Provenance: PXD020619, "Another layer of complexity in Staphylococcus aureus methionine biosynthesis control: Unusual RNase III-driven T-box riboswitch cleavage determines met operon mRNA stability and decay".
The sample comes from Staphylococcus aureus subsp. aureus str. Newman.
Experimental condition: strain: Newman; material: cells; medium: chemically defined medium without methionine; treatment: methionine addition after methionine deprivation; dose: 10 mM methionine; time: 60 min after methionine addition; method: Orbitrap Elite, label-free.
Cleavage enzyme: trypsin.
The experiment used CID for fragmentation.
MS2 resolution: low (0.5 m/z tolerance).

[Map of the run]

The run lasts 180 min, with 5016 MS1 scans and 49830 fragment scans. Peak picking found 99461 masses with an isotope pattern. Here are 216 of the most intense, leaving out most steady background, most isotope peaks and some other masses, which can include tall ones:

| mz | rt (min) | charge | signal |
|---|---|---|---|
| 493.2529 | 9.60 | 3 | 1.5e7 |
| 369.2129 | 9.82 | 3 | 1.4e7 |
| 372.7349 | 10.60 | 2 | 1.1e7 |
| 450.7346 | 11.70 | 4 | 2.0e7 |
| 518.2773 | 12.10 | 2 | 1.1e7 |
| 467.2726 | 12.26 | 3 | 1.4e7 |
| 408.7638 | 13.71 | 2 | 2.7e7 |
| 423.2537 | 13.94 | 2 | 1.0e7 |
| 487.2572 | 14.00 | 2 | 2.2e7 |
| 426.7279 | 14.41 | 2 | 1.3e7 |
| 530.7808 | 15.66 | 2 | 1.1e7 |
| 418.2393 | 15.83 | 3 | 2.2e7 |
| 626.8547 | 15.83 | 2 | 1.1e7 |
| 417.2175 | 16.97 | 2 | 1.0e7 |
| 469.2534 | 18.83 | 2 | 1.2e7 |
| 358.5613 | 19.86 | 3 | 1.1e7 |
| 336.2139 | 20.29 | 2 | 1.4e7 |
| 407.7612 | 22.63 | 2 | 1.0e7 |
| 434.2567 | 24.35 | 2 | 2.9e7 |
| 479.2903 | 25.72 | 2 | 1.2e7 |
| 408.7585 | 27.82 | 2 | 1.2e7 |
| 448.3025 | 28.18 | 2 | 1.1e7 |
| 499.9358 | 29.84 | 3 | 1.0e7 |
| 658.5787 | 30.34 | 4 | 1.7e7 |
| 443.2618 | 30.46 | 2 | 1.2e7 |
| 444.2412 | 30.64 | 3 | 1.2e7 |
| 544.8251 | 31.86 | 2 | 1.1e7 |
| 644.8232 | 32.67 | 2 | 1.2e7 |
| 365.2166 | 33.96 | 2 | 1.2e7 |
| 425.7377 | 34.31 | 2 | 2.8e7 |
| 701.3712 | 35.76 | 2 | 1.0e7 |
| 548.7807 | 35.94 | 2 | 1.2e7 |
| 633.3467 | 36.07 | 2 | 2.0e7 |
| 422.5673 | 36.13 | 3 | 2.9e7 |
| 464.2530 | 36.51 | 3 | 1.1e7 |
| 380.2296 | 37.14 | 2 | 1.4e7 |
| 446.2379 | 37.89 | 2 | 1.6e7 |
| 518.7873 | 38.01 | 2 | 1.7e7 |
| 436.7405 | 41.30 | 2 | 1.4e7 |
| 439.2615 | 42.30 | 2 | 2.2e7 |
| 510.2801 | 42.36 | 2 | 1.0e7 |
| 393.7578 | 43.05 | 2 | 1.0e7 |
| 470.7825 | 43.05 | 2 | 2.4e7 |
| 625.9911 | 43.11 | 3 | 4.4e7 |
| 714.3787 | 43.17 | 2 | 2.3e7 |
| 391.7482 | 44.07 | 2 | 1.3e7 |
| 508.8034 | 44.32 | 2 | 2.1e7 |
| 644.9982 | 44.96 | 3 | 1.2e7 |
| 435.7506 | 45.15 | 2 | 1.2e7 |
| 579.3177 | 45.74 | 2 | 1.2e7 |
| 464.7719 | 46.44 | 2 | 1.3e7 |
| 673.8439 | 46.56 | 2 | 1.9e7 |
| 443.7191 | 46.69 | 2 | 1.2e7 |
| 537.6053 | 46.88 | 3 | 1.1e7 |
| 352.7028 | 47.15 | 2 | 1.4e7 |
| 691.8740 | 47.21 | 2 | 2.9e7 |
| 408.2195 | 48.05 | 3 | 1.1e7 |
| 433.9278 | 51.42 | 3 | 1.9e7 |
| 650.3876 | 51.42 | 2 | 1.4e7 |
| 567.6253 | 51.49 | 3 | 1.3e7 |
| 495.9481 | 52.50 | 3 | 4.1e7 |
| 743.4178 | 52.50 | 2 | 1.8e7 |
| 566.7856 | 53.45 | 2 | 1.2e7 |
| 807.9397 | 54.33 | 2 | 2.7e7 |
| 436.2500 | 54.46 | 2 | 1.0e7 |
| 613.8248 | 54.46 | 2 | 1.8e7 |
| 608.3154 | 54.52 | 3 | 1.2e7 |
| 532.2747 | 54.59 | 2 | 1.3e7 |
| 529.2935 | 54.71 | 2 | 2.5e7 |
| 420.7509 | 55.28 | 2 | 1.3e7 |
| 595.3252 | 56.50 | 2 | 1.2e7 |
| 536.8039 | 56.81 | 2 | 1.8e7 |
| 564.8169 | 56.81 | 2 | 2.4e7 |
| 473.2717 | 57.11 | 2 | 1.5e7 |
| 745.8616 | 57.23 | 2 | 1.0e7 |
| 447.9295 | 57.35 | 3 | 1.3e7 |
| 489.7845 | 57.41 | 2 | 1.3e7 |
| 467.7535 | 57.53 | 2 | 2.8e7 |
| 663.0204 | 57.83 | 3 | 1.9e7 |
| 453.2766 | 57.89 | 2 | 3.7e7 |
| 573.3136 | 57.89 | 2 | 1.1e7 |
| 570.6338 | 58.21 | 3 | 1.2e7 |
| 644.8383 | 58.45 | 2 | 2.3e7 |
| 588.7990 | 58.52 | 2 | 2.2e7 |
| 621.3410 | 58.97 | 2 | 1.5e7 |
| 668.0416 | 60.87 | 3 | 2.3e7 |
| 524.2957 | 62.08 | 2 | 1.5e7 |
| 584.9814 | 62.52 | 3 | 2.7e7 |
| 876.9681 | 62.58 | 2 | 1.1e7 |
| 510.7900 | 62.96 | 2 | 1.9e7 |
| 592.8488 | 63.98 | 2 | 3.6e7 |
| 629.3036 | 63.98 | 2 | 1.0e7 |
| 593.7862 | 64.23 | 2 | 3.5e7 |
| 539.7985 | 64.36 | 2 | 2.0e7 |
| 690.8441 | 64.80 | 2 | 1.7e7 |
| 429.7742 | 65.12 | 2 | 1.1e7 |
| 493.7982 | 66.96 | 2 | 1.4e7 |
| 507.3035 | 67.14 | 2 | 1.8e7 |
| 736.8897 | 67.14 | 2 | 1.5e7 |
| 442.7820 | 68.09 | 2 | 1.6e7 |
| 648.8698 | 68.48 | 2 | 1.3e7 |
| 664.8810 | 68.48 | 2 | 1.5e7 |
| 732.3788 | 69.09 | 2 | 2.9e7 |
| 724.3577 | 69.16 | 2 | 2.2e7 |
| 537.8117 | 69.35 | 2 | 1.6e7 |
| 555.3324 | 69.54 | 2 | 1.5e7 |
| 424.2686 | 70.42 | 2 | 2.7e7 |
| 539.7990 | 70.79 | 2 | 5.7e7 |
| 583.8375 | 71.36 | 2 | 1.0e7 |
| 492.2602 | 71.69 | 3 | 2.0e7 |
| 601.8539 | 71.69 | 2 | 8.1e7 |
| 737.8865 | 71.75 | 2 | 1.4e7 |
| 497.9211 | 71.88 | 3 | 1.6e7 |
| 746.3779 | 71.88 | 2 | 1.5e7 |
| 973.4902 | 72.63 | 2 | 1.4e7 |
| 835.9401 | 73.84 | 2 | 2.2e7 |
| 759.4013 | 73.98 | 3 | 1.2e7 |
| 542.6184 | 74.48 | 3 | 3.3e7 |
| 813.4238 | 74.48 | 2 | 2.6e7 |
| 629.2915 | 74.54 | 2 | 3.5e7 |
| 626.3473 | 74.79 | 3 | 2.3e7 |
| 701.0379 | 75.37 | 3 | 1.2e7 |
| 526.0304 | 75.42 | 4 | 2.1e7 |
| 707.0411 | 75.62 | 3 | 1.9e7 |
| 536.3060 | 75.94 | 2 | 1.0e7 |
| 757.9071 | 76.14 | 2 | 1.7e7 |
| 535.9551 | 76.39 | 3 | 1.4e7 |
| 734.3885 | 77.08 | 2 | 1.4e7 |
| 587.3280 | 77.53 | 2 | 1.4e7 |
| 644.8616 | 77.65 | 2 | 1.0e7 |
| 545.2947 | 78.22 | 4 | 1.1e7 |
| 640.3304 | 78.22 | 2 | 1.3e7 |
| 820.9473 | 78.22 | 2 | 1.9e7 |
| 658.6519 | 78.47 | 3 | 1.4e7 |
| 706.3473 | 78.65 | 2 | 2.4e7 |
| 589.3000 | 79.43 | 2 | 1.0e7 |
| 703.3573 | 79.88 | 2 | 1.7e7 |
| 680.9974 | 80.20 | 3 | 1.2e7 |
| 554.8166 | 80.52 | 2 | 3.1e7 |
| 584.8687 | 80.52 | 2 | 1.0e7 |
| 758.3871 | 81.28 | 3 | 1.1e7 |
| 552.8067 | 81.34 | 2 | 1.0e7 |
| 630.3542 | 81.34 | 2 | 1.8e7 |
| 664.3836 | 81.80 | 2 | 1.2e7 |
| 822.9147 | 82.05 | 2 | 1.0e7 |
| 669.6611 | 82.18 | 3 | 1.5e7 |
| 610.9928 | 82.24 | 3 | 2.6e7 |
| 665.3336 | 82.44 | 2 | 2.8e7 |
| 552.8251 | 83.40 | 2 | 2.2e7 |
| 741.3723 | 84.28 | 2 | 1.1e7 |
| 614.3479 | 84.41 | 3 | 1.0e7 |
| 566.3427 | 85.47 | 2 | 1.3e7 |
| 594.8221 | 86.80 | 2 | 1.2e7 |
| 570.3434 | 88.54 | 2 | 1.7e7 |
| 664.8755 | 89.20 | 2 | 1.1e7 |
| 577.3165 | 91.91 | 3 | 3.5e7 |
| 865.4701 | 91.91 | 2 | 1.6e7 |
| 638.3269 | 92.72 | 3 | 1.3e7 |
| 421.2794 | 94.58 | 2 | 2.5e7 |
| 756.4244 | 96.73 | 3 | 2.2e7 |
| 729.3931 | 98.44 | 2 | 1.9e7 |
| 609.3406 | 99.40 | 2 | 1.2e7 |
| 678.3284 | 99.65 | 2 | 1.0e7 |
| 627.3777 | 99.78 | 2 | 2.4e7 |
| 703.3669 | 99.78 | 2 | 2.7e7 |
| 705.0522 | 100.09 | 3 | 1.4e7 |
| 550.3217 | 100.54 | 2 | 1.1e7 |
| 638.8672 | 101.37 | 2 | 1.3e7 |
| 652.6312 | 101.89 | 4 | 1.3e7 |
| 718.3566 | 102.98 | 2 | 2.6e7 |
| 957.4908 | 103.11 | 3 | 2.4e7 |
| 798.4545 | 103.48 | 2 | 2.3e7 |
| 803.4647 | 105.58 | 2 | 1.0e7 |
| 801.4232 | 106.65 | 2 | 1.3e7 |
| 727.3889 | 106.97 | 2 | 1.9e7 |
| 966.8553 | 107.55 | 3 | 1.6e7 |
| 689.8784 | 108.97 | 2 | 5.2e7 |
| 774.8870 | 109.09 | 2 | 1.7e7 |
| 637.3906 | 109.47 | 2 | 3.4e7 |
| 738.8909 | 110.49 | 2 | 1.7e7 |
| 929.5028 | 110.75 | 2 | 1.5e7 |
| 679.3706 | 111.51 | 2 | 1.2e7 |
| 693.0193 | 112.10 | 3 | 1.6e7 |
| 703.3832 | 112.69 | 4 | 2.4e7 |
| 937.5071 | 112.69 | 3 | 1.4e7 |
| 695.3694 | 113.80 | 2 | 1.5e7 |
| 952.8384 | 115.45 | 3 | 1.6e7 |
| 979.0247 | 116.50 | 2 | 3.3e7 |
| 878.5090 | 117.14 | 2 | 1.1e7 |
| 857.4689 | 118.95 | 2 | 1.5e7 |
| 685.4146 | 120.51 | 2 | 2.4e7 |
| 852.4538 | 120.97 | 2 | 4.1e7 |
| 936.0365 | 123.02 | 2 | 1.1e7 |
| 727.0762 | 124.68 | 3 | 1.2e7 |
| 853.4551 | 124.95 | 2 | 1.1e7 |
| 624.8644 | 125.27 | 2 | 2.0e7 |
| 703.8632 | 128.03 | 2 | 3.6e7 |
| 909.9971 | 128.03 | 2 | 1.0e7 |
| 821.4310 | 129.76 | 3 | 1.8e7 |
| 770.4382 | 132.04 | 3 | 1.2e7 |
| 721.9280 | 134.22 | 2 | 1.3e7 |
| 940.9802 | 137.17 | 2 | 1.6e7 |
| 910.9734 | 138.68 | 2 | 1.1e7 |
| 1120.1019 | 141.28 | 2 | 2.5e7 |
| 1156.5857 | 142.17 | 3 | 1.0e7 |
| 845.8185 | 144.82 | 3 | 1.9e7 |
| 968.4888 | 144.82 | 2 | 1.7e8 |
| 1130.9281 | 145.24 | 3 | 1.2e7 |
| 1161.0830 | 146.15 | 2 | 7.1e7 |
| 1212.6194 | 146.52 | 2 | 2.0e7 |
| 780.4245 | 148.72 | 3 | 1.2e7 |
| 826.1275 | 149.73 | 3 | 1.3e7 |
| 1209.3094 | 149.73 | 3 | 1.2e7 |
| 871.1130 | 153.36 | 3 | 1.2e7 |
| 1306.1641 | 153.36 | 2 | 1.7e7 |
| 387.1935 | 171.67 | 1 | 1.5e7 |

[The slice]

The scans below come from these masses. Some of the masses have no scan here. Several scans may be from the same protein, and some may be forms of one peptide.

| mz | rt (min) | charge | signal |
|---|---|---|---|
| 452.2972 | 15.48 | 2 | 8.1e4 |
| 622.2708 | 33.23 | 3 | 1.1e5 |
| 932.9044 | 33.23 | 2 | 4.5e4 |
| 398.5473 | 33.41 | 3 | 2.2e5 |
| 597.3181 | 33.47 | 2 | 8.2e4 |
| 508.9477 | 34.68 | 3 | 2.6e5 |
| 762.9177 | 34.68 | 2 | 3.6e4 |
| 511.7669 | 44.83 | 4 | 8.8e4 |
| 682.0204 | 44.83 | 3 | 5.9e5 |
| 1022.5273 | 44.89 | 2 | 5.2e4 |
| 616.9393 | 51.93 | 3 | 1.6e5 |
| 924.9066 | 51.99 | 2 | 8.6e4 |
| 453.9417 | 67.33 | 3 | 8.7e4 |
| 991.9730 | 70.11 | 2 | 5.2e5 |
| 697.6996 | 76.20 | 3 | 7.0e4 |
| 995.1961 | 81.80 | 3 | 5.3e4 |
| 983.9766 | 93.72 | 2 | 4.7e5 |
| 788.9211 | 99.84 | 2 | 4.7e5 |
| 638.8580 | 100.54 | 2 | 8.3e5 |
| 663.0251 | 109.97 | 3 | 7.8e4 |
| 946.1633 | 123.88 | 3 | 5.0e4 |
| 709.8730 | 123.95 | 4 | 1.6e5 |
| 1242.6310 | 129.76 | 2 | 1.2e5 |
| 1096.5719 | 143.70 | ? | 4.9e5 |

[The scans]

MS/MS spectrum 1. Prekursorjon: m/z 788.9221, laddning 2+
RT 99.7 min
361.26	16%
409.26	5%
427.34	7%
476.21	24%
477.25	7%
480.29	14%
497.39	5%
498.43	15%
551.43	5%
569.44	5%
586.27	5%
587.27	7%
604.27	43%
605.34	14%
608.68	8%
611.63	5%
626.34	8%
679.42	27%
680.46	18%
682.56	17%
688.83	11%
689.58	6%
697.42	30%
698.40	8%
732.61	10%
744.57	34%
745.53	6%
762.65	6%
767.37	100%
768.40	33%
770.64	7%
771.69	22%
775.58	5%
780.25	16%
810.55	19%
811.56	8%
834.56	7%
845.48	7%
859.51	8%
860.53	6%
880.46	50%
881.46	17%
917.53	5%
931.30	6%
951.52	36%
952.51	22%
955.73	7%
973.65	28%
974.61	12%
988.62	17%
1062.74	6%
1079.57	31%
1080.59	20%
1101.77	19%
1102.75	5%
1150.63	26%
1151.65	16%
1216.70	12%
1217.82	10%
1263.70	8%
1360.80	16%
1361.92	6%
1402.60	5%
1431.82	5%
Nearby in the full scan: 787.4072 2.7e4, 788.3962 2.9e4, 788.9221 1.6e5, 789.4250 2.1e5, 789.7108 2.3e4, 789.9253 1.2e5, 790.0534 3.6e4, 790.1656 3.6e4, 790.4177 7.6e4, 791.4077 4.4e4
ID: SLLLAQALYQDGER
Probability: 0.99
Lower-ranked matches: n/a
Source protein: Pantothenate synthetase (panC, A6QK85)
Identified fragments:
y6 767.37
y7 880.46
y5 604.27
y8 951.52
y6 M+1 768.40
y9 1079.57
b7 697.42
b9 973.65
b7-H2O 679.42
y10 1150.63
y4 476.21
y8 M+1 952.51
y9 M+1 1080.59
b10 1101.77
b8 810.55
y7 M+1 881.46
y3 361.26
prec-H2O++ 780.25
y10 M+1 1151.65
b5 498.43
y5 M+1 605.34
b5-H2O 480.29
b9 M+1 974.61
b11 1216.70
y12++ 688.83
b11 M+1 1217.82
b8 M+1 811.56
b6 626.34
b7 M+1 698.40
y11 1263.70
y4 M+1 477.25
b4 427.34
b9-H2O 955.73
y5-NH3 587.27
b10 M+1 1102.75
y5-H2O 586.27
b4-H2O 409.26

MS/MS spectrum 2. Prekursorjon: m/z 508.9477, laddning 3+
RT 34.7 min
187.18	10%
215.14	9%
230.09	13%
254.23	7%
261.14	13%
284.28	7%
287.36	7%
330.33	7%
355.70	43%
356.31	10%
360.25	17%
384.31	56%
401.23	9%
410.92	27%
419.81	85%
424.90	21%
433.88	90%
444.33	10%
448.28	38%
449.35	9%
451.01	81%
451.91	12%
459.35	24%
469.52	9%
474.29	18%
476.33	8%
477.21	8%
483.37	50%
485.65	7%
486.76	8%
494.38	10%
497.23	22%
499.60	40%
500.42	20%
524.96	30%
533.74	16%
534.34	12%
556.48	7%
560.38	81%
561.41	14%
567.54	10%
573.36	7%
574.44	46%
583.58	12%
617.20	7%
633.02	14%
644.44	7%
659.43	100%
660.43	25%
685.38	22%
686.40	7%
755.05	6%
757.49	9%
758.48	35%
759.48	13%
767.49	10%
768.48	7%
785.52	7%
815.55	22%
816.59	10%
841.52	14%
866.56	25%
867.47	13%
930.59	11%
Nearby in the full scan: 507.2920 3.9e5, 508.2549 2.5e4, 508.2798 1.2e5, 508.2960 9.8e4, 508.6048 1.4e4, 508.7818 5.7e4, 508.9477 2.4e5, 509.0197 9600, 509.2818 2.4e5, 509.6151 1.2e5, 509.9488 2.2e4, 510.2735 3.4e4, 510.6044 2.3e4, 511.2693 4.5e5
ID: RPGHFDGVVTVVNK
Probability: 0.99
Lower-ranked matches: n/a
Source protein: Pantothenate synthetase (panC, A6QK85)
Identified fragments:
y6 659.43
b8++ 433.88
y5 560.38
b7++ 384.31
b9++ 483.37
b11-H2O++ 574.44
b6++ 355.70
b4 448.28
y7 758.48
b10-H2O++ 524.96
y6 M+1 660.43
b8 866.56
y4 459.35
y8 815.55
b8-H2O++ or y12+++ 424.90
b9-H2O++ 474.29
y3 360.25
b10++ 533.74
y5 M+1 561.41
b12++ 633.02
y7 M+1 759.48
y2 261.14
b8 M+1 867.47
b11++ 583.58
y9 930.59
b7 767.49
y8 M+1 816.59
b4 M+1 449.35
b2 254.23
y6++ 330.33

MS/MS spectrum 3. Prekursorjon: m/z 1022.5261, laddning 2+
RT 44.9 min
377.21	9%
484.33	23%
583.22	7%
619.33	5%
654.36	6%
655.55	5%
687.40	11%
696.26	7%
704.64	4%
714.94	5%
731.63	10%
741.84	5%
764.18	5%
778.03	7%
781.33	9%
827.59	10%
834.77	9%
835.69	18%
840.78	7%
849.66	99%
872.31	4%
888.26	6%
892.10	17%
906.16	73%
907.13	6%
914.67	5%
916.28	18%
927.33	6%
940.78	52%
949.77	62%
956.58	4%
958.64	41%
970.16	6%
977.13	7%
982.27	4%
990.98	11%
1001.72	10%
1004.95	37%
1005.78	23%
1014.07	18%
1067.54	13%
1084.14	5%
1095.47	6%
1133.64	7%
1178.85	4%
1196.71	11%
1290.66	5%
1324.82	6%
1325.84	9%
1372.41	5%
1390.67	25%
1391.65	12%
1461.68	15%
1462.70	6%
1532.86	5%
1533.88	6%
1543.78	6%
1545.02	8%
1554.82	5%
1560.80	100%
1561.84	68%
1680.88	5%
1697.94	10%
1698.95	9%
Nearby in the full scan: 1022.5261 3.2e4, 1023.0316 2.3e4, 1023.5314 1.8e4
ID: NVYLTEQERQEAVHLSK
Probability: 0.99
Lower-ranked matches: n/a
Source protein: Pantothenate synthetase (panC, A6QK85)
Identified fragments:
b13 1560.80
b14++ 849.66
b15++ 906.16
b13 M+1 1561.84
b16++ 949.77
b11 1390.67
y4 484.33
y15++ 916.28
b12 1461.68
y9 1067.54
b11 M+1 1391.65
y10 1196.71
b12++ 731.63
b14 1697.94
b14 M+1 1698.95
y14++ 834.77
b3 377.21
b9 1133.64
y13++ 778.03
b13-NH3 1543.78
b12 M+1 1462.70
y6 654.36
y11 1324.82
b14-NH3 1680.88
y13 1554.82
a13 1532.86
y16-H2O++ 956.58

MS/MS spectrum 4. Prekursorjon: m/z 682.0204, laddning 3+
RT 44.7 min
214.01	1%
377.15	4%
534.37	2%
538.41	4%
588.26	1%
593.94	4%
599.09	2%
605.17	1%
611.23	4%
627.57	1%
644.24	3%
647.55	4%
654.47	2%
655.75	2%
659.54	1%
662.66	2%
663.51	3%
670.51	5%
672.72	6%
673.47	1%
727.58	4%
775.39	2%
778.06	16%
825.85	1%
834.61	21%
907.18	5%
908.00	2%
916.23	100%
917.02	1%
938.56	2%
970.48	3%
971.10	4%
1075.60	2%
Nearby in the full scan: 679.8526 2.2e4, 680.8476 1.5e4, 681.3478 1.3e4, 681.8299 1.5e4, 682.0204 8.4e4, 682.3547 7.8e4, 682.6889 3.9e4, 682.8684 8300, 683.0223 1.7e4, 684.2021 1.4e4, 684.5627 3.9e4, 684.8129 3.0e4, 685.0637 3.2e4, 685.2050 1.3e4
Same neutral mass as scan 3, at another charge and at about the same time. Shared peaks include that scan's b3, y6, y13++, y14++ and y15++.
ID: NVYLTEQERQEAVHLSK
Probability: 0.99
Lower-ranked matches: n/a
Source protein: Pantothenate synthetase (panC, A6QK85)
Identified fragments:
y15++ 916.23
y14++ 834.61
y13++ 778.06
y15-H2O++ 907.18
y15+++ 611.23
y12++ 727.58
b3 377.15
y16+++ 644.24
y10++ 599.09
y6 654.47

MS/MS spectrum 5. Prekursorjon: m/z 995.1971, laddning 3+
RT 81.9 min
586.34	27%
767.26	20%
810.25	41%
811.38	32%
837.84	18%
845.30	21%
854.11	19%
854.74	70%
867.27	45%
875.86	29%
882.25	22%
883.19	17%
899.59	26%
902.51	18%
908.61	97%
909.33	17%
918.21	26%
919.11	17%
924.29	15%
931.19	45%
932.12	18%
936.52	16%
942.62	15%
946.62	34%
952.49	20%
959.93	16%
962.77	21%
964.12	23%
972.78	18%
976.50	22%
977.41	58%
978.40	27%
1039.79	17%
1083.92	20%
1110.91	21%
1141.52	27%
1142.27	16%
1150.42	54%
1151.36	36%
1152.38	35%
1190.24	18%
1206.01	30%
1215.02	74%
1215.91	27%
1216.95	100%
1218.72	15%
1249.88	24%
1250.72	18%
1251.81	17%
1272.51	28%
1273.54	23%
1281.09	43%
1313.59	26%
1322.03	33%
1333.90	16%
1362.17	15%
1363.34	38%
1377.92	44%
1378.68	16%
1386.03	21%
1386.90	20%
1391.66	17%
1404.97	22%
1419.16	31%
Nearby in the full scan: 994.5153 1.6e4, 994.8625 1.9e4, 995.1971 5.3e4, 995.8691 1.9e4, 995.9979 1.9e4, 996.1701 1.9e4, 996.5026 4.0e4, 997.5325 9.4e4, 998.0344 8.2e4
ID: unknown

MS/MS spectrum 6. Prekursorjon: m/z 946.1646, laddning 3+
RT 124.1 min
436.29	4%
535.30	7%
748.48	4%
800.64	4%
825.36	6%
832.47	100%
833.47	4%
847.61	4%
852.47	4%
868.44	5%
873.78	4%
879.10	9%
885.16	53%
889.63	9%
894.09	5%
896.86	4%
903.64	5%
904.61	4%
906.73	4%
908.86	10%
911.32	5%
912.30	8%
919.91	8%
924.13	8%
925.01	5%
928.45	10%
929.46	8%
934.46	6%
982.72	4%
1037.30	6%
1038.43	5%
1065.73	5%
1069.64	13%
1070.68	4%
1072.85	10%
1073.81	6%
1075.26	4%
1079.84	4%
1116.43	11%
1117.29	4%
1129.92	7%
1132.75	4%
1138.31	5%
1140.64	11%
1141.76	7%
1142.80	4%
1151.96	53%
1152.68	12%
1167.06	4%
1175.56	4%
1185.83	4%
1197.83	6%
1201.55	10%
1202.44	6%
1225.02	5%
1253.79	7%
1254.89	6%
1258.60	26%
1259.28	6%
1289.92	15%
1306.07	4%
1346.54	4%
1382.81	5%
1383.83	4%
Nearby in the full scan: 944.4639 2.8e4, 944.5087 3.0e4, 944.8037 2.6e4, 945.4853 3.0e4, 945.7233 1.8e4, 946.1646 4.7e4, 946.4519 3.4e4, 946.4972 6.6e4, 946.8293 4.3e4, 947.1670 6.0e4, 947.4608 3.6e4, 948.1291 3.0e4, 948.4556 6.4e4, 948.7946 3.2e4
ID: IAHNVASASVLDYLELADEHSIVELK
Probability: 0.99
Lower-ranked matches: n/a
Source protein: Uncharacterized protein (NWMN_0954, A0A0H3K7D4)
Identified fragments:
y21++ 1151.96
y23++ 1258.60
y9 1069.64
y20++ 1116.43
y10 1140.64
y25+++ 908.86
y22++ 1201.55
y19++ 1072.85
y11 1253.79
y10 M+1 1141.76
b5 535.30
y11 M+1 1254.89
y18++ 1037.30
y12 1382.81
b4 436.29
y9 M+1 1070.68
b20++ 1075.26
y13++ 748.48
y12 M+1 1383.83

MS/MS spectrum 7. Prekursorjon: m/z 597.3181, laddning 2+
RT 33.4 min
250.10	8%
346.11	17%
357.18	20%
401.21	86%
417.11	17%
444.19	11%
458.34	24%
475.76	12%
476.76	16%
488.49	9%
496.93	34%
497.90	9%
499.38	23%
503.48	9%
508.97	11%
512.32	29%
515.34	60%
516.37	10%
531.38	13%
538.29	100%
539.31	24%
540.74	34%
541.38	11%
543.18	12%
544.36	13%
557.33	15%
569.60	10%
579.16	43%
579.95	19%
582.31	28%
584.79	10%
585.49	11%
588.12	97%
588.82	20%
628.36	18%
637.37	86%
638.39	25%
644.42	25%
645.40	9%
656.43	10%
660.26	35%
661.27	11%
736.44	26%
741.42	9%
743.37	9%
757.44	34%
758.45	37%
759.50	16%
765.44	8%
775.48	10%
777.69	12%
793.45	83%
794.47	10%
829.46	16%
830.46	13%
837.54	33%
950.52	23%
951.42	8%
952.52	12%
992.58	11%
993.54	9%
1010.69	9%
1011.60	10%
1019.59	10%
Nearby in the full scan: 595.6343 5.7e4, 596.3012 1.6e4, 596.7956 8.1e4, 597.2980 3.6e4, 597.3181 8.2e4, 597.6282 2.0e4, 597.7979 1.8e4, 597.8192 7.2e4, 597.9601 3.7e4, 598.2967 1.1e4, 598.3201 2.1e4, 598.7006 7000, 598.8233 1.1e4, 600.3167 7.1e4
ID: IGADTVVHPER
Probability: 0.99
Lower-ranked matches: n/a
Source protein: Uncharacterized protein (NWMN_0954, A0A0H3K7D4)
Identified fragments:
y4 538.29
prec-H2O++ 588.12
y5 637.37
y3 401.21
b8 793.45
y10++ 540.74
y7 837.54
y9++ 512.32
y6 736.44
b5 458.34
b4 357.18
y8++ 476.76
b6 557.33
y8 952.52
b8 M+1 794.47
b10 1019.59
b7 656.43
b8-H2O 775.48

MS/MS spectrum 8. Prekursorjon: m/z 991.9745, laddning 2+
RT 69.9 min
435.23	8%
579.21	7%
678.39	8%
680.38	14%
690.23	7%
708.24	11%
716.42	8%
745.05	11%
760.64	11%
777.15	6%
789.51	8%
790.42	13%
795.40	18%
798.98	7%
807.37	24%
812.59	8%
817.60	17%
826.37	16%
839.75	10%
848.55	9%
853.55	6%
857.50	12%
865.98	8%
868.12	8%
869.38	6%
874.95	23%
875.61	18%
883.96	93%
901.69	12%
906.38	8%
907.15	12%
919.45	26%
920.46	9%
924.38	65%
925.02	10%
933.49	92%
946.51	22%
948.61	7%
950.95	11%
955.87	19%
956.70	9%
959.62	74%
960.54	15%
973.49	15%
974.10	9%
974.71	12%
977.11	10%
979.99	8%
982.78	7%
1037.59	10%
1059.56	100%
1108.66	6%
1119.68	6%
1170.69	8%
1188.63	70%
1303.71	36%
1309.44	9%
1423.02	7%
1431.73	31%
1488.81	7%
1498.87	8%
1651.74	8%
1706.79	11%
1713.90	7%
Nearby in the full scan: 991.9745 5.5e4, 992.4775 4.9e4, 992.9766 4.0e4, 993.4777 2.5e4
ID: VAVSQM[Oxidation]KDAIEDQGYDVV
Probability: 0.99
Lower-ranked matches: n/a
Source protein: Copper chaperone CopZ (copZ, A6QK48)
Identified fragments:
b10 1059.56
b16++ 883.96
b17++ or y17-H2O++ 933.49
b11 1188.63
y8 924.38
b12 1303.71
b13 1431.73
b9 946.51
b8 875.61
y7 795.40
y6 680.38
b8-H2O 857.50
y16++ 907.15
b7 760.64
b14++ 745.05
y9 1037.59
y15-H2O++ 848.55
b15 1651.74
y13 1498.87
b13++ 716.42
y8-H2O 906.38
b11-H2O 1170.69
y15 1713.90
b14 1488.81
y10 1108.66

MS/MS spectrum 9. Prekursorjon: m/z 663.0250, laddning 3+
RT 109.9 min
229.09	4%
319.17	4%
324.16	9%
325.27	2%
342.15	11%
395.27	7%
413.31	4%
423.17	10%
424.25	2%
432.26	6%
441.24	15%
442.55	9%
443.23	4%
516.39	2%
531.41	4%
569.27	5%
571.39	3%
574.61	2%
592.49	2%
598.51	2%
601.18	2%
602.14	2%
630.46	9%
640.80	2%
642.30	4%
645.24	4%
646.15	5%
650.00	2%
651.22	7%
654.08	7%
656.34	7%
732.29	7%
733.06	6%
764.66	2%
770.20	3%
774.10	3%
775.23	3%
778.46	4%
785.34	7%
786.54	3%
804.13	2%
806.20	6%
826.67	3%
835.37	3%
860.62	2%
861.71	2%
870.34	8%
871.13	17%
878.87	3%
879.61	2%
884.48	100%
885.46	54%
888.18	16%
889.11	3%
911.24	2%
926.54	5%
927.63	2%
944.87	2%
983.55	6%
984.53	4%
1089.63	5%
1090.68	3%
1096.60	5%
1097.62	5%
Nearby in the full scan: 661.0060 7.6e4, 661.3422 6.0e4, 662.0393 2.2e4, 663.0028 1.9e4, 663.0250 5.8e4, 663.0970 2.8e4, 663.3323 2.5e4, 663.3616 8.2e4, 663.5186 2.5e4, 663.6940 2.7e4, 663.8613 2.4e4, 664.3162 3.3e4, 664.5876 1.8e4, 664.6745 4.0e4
ID: VIIDRVTEYLESHISGR
Probability: 0.99
Lower-ranked matches: n/a
Source protein: Pantothenate synthetase (panC, A6QK85)
Identified fragments:
y15++ 888.18
b4 441.24
b4-H2O 423.17
y16+++ 630.46
y7 785.34
y6 656.34
y4 432.26
b8 926.54
b9 1089.63
y5 569.27
y3 319.17
b13++ 778.46
y9++ 531.41
b9 M+1 1090.68
b8 M+1 927.63
b4-H2O M+1 424.25

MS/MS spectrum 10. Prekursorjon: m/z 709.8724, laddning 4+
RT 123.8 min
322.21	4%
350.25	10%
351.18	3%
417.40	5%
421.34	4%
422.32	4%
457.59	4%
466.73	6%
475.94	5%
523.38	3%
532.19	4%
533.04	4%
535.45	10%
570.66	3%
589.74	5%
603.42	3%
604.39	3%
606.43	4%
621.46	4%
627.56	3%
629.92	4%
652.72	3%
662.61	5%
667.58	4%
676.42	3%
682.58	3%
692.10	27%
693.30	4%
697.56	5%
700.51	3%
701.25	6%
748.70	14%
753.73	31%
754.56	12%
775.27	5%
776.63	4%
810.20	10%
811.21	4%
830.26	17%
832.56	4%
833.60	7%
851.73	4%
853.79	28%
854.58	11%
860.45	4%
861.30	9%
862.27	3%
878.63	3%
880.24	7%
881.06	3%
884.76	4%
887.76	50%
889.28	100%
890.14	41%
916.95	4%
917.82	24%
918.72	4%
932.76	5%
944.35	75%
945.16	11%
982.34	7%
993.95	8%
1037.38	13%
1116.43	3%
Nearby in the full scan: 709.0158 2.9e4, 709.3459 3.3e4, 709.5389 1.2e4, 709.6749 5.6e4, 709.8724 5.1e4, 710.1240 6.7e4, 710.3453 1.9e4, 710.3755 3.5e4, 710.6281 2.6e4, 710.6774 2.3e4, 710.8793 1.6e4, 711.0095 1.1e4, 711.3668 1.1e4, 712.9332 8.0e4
ID: IAHNVASASVLDYLELADEHSIVELK
Probability: 0.99
Lower-ranked matches: n/a
Source protein: Uncharacterized protein (NWMN_0954, A0A0H3K7D4)
Identified fragments:
y16++ 944.35
y15++ 887.76
y12++ or y18+++ 692.10
y14++ 830.26
y13++ 748.70
y18++ 1037.38
y9++ or b5 535.45
y17++ 993.95
b3 322.21
b6 606.43

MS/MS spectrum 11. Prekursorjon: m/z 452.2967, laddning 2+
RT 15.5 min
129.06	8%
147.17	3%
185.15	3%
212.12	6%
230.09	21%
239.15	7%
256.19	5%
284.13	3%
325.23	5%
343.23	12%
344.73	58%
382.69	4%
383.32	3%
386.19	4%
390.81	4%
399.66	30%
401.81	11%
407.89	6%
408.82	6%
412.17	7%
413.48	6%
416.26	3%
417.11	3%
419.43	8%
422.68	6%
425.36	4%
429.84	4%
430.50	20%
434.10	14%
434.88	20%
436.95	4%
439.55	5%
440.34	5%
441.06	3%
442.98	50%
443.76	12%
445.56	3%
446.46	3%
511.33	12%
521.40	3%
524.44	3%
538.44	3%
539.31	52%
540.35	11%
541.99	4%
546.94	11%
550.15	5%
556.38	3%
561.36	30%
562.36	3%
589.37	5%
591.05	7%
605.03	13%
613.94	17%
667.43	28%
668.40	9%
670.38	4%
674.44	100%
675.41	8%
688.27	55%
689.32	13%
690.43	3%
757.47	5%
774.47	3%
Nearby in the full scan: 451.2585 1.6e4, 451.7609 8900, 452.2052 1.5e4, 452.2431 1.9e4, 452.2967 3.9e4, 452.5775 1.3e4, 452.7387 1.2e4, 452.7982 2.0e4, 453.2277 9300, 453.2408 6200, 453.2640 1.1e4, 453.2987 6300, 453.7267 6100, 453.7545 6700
ID: TKLITTVK
Probability: 0.55
Lower-ranked matches: another sequence or form 0.45
Source protein: Pantothenate synthetase (panC, A6QK85), if the peptide is right
Identified fragments:
y6 674.44
b5-H2O 539.31
prec-H2O++ 442.98
y5 561.36
b2 230.09
b3 343.23
y7++ 401.81
y6 M+1 675.41
y1-H2O 129.06
b2-H2O 212.12
b7 757.47
b3-H2O 325.23
y1 147.17
y5 M+1 562.36

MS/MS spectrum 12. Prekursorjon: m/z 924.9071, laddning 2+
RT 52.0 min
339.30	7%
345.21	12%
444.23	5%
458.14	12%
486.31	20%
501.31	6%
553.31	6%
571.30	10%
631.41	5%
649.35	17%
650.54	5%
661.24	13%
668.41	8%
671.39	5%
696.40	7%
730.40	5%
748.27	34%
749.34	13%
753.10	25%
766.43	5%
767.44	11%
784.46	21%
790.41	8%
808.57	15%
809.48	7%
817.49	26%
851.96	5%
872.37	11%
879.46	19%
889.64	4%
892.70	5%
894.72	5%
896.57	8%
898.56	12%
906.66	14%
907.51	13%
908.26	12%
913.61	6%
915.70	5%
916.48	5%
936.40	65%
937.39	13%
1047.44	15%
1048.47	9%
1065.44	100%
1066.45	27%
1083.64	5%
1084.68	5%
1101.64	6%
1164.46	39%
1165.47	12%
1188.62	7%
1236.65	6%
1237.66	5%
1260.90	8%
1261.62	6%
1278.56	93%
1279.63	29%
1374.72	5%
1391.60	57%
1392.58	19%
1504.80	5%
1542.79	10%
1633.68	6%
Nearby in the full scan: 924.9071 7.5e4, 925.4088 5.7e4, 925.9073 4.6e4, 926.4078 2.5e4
ID: SQEILNVEGMSC[Carbamidomethyl]GHC[Carbamidomethyl]K
Probability: 0.99
Lower-ranked matches: n/a
Source protein: Copper chaperone CopZ (copZ, A6QK48)
Identified fragments:
y9 1065.44
y11 1278.56
y8 936.40
y12 1391.60
y10 1164.46
y6 748.27
y11 M+1 1279.63
y9 M+1 1066.45
y14++ 817.49
y13++ 753.10
b7 784.46
y7 879.46
y12 M+1 1392.58
y9-H2O 1047.44
y14-H2O++ 808.57
y5 661.24
y6 M+1 749.34
y8 M+1 937.39
b4 458.14
y10 M+1 1165.47
b3 345.21
y15-H2O++ 872.37
b7-NH3 767.44
b5 571.30
b14 1542.79
y9-H2O M+1 1048.47
b6-NH3 668.41
b11 1188.62
y12++ 696.40
y4 501.31
b10 1101.64
y11-NH3 1261.62
y14 1633.68
b5-H2O 553.31
b8 913.61
b15++ 851.96
y12-NH3 1374.72
y13 1504.80
y6-H2O 730.40
y3 444.23
b7-H2O 766.43
b10-H2O 1083.64

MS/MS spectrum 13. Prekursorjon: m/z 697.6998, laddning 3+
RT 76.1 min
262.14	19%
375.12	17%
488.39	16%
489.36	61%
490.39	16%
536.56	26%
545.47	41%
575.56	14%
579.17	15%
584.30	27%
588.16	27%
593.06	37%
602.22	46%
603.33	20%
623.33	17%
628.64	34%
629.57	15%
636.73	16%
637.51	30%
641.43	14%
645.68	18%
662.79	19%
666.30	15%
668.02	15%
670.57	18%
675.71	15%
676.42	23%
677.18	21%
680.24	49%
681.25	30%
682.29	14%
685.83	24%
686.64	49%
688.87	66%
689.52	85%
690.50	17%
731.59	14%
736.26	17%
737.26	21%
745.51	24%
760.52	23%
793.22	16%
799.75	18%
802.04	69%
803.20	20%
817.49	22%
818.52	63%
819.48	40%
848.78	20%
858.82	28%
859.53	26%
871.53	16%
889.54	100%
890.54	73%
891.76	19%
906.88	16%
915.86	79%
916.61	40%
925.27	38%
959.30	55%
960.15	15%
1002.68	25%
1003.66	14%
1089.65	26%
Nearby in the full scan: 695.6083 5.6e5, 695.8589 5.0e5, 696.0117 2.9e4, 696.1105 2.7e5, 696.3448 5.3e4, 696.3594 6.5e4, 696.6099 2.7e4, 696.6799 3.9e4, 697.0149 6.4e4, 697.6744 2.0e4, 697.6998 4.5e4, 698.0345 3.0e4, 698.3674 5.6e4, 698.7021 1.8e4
ID: NKPNYISGQSIAESLNISR
Probability: 0.99
Lower-ranked matches: n/a
Source protein: Bifunctional ligase/repressor BirA (birA, A0A0H3KCT0)
Identified fragments:
y8 889.54
y6 689.52
b17++ 915.86
y8 M+1 890.54
b15++ 802.04
y7 818.52
y4 489.36
b18++ 959.30
b11++ 602.22
y10++ or b10++ 545.47
y17++ 925.27
b11-H2O++ 593.06
b12++ 637.51
b10-H2O++ or y10-H2O++ 536.56
y10 or b10 1089.65
y9 or b9 1002.68
b14++ 745.51
b7 817.49
y2 262.14
y6 M+1 690.50
y8-H2O 871.53
y4 M+1 490.39

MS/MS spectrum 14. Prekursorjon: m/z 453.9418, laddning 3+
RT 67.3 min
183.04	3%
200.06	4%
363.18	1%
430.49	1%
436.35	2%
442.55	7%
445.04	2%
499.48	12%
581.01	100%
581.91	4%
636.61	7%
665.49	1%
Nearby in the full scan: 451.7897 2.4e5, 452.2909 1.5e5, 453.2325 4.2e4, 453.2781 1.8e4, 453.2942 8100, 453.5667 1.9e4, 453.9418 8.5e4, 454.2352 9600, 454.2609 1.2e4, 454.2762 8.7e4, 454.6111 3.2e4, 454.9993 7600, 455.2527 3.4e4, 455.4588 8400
ID: AQYGINIIAIKR
Probability: 0.60
Lower-ranked matches: another sequence or form 0.40
Source protein: Uncharacterized protein (NWMN_0954, A0A0H3K7D4), if the peptide is right
Identified fragments:
y10++ 581.01
y9++ 499.48
b2 200.06
b2-NH3 183.04
b3 363.18

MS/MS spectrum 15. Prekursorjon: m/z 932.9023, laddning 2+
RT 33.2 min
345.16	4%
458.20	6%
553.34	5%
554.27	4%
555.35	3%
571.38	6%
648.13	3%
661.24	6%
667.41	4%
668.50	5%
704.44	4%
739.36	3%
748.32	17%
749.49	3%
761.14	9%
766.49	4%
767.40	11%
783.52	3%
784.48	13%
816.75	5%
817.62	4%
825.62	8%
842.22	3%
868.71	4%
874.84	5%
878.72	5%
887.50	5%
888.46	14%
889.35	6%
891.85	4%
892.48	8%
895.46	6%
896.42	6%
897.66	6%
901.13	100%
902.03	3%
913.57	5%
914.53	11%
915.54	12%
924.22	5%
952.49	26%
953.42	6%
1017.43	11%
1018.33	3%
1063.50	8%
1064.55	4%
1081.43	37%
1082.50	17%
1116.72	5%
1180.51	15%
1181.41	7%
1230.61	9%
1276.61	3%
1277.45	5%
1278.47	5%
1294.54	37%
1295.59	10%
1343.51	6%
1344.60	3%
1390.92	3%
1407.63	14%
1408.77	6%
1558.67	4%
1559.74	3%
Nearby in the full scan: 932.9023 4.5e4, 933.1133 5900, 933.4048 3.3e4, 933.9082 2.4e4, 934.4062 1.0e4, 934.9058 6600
Relative to scan 12, this peptide measures about 15.99 Da heavier. The peaks in common include that scan's b3, b4, b5, b7, b8, y5 and y6. Moved by the same mass: that scan's b14 to 1558.67, y9 to 1081.43, y10 to 1180.51, y11 to 1294.54, y12 to 1407.63.
ID: SQEILNVEGM[Oxidation]SC[Carbamidomethyl]GHC[Carbamidomethyl]K
Probability: 0.99
Lower-ranked matches: n/a
Source protein: Copper chaperone CopZ (copZ, A6QK48)
Identified fragments:
y11 1294.54
y9 1081.43
b9-H2O or y8 952.49
y6 748.32
y9 M+1 1082.50
y10 1180.51
y12 1407.63
b7 784.48
b7-NH3 767.40
y11 M+1 1295.59
y13++ 761.14
y14++ 825.62
y9-H2O 1063.50
y10 M+1 1181.41
y12 M+1 1408.77
b4 458.20
y5 661.24
b5 571.38
b8 913.57
y11-NH3 1277.45
b5-H2O 553.34
b6-NH3 668.50
b14 1558.67
b7-H2O 766.49
b6-H2O 667.41
b3 345.16
y12++ 704.44
y9-H2O M+1 1064.55
y6 M+1 749.49
b14 M+1 1559.74
y11-H2O 1276.61

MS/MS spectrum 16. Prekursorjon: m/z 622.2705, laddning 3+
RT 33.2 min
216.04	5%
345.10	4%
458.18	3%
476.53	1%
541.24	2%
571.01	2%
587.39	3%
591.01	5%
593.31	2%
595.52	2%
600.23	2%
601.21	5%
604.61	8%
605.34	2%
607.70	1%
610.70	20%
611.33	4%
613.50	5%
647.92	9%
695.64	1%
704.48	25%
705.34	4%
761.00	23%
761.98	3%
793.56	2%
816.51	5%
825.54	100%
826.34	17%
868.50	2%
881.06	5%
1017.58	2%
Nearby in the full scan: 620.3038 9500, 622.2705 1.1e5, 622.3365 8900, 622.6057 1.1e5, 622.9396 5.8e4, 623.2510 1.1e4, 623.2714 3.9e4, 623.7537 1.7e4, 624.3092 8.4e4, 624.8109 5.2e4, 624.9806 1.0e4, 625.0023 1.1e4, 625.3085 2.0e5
Same neutral mass as scan 15, in a different charge state and at about the same time. The peaks in common include scan 15's b3, b4, y12++, y13++ and y14++.
ID: SQEILNVEGM[Oxidation]SC[Carbamidomethyl]GHC[Carbamidomethyl]K
Probability: 0.90
Lower-ranked matches: n/a
Source protein: Copper chaperone CopZ (copZ, A6QK48)
Identified fragments:
y14++ 825.54
y12++ 704.48
y13++ 761.00
y11++ 647.92
b2 216.04
y10++ 591.01
y14-H2O++ 816.51
b3 345.10
b4 458.18

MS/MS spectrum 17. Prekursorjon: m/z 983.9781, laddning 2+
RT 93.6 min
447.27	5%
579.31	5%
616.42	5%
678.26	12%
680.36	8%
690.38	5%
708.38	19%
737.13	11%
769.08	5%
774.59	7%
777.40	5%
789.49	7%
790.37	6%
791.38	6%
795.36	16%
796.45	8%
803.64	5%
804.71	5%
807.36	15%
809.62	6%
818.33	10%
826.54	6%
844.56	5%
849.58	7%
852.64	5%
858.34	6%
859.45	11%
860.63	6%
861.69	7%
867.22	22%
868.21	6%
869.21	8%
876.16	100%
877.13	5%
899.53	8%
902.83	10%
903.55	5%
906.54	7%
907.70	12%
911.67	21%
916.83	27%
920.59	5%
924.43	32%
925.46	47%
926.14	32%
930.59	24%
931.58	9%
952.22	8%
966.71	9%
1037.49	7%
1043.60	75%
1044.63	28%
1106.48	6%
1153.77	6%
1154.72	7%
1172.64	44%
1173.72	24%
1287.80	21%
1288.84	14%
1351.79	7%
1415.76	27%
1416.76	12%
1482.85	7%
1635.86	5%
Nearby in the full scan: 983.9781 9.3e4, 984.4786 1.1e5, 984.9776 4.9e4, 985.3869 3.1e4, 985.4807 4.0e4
Compared with scan 8, the neutral mass is about 15.99 Da lighter. Recurring here: that scan's y6, y7, y8 and y9. Shifted by that mass: that scan's b8 to 859.45, b9 to 930.59, b10 to 1043.60, b11 to 1172.64, b12 to 1287.80.
ID: VAVSQMKDAIEDQGYDVV
Probability: 0.99
Lower-ranked matches: n/a
Source protein: Copper chaperone CopZ (copZ, A6QK48)
Identified fragments:
b16++ 876.16
b10 1043.60
b17++ or y17-H2O++ 925.46
b11 1172.64
y8 924.43
b10 M+1 1044.63
b13 1415.76
b11 M+1 1173.72
b9 930.59
b12 1287.80
b13++ 708.38
y7 795.36
b12 M+1 1288.84
b13 M+1 1416.76
b14++ 737.13
b8 859.45
b15++ 818.33
b9 M+1 931.58
y7 M+1 796.45
y6 680.36
y13 1482.85
y9 1037.49
y12 1351.79
b11-H2O 1154.72
y8-H2O 906.54
y15++ 849.58
b8 M+1 860.63
b15 1635.86
b6 616.42
y7-H2O 777.40

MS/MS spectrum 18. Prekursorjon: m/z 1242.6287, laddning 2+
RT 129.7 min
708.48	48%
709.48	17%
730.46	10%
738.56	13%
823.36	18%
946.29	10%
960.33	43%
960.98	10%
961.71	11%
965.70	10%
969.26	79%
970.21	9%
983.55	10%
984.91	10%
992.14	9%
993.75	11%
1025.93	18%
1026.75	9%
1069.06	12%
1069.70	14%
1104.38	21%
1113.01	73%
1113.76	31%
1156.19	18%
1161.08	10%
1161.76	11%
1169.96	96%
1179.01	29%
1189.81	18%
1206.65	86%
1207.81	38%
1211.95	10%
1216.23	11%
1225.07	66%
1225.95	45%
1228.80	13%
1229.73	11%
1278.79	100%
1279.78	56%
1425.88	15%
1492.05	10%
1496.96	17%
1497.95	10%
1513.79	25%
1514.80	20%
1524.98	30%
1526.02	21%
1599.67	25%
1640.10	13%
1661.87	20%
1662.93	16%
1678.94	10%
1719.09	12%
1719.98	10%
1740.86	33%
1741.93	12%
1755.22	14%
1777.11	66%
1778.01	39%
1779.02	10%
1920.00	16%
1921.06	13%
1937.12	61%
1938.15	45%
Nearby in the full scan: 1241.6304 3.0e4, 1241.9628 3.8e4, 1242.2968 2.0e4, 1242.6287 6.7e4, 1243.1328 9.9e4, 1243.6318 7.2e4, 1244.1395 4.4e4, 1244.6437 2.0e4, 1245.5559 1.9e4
ID: no confident match

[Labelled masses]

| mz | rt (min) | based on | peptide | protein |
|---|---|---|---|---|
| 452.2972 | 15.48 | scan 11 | TKLITTVK (uncertain) | panC, if the peptide is right |
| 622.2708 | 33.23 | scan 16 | SQEILNVEGM[Oxidation]SC[Carbamidomethyl]GHC[Carbamidomethyl]K | copZ |
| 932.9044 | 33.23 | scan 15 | SQEILNVEGM[Oxidation]SC[Carbamidomethyl]GHC[Carbamidomethyl]K | copZ |
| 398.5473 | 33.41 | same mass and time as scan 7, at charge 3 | IGADTVVHPER | Uncharacterized protein (A0A0H3K7D4) |
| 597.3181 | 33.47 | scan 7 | IGADTVVHPER | Uncharacterized protein (A0A0H3K7D4) |
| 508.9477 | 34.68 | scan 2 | RPGHFDGVVTVVNK | panC |
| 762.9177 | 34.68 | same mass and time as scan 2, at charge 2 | RPGHFDGVVTVVNK | panC |
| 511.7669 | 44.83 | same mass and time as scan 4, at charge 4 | NVYLTEQERQEAVHLSK | panC |
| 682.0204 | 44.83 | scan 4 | NVYLTEQERQEAVHLSK | panC |
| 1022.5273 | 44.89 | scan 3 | NVYLTEQERQEAVHLSK | panC |
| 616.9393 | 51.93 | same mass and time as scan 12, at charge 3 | SQEILNVEGMSC[Carbamidomethyl]GHC[Carbamidomethyl]K | copZ |
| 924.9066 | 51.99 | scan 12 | SQEILNVEGMSC[Carbamidomethyl]GHC[Carbamidomethyl]K | copZ |
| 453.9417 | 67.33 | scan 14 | AQYGINIIAIKR (uncertain) | Uncharacterized protein (A0A0H3K7D4), if the peptide is right |
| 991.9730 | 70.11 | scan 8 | VAVSQM[Oxidation]KDAIEDQGYDVV | copZ |
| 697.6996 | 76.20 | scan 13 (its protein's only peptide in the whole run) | NKPNYISGQSIAESLNISR | birA (rests on one peptide) |
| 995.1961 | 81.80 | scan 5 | unassigned | - |
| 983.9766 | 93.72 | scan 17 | VAVSQMKDAIEDQGYDVV | copZ |
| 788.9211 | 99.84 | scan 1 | SLLLAQALYQDGER | panC |
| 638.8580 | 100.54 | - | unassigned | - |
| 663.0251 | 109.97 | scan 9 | VIIDRVTEYLESHISGR | panC |
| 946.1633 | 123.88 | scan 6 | IAHNVASASVLDYLELADEHSIVELK | Uncharacterized protein (A0A0H3K7D4) |
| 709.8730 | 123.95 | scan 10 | IAHNVASASVLDYLELADEHSIVELK | Uncharacterized protein (A0A0H3K7D4) |
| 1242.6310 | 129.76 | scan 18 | unassigned | - |
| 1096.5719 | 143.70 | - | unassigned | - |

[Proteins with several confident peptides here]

- Scans 1, 2, 3, 4 and 9: 4 peptides of Pantothenate synthetase (panC, A6QK85). These scans cover residues 122-135, 189-219 and 223-239 of its 283 residues. Scan 11 may belong here too.
- Scans 6, 7 and 10: 2 peptides of Uncharacterized protein (NWMN_0954, A0A0H3K7D4). These scans cover residues 112-122 and 128-153 of its 220 residues. Scan 14 may belong here too.
- Scans 8, 12, 15, 16 and 17: 2 peptides of Copper chaperone CopZ (copZ, A6QK48). These scans cover residues 2-17 and 51-68 of its 68 residues.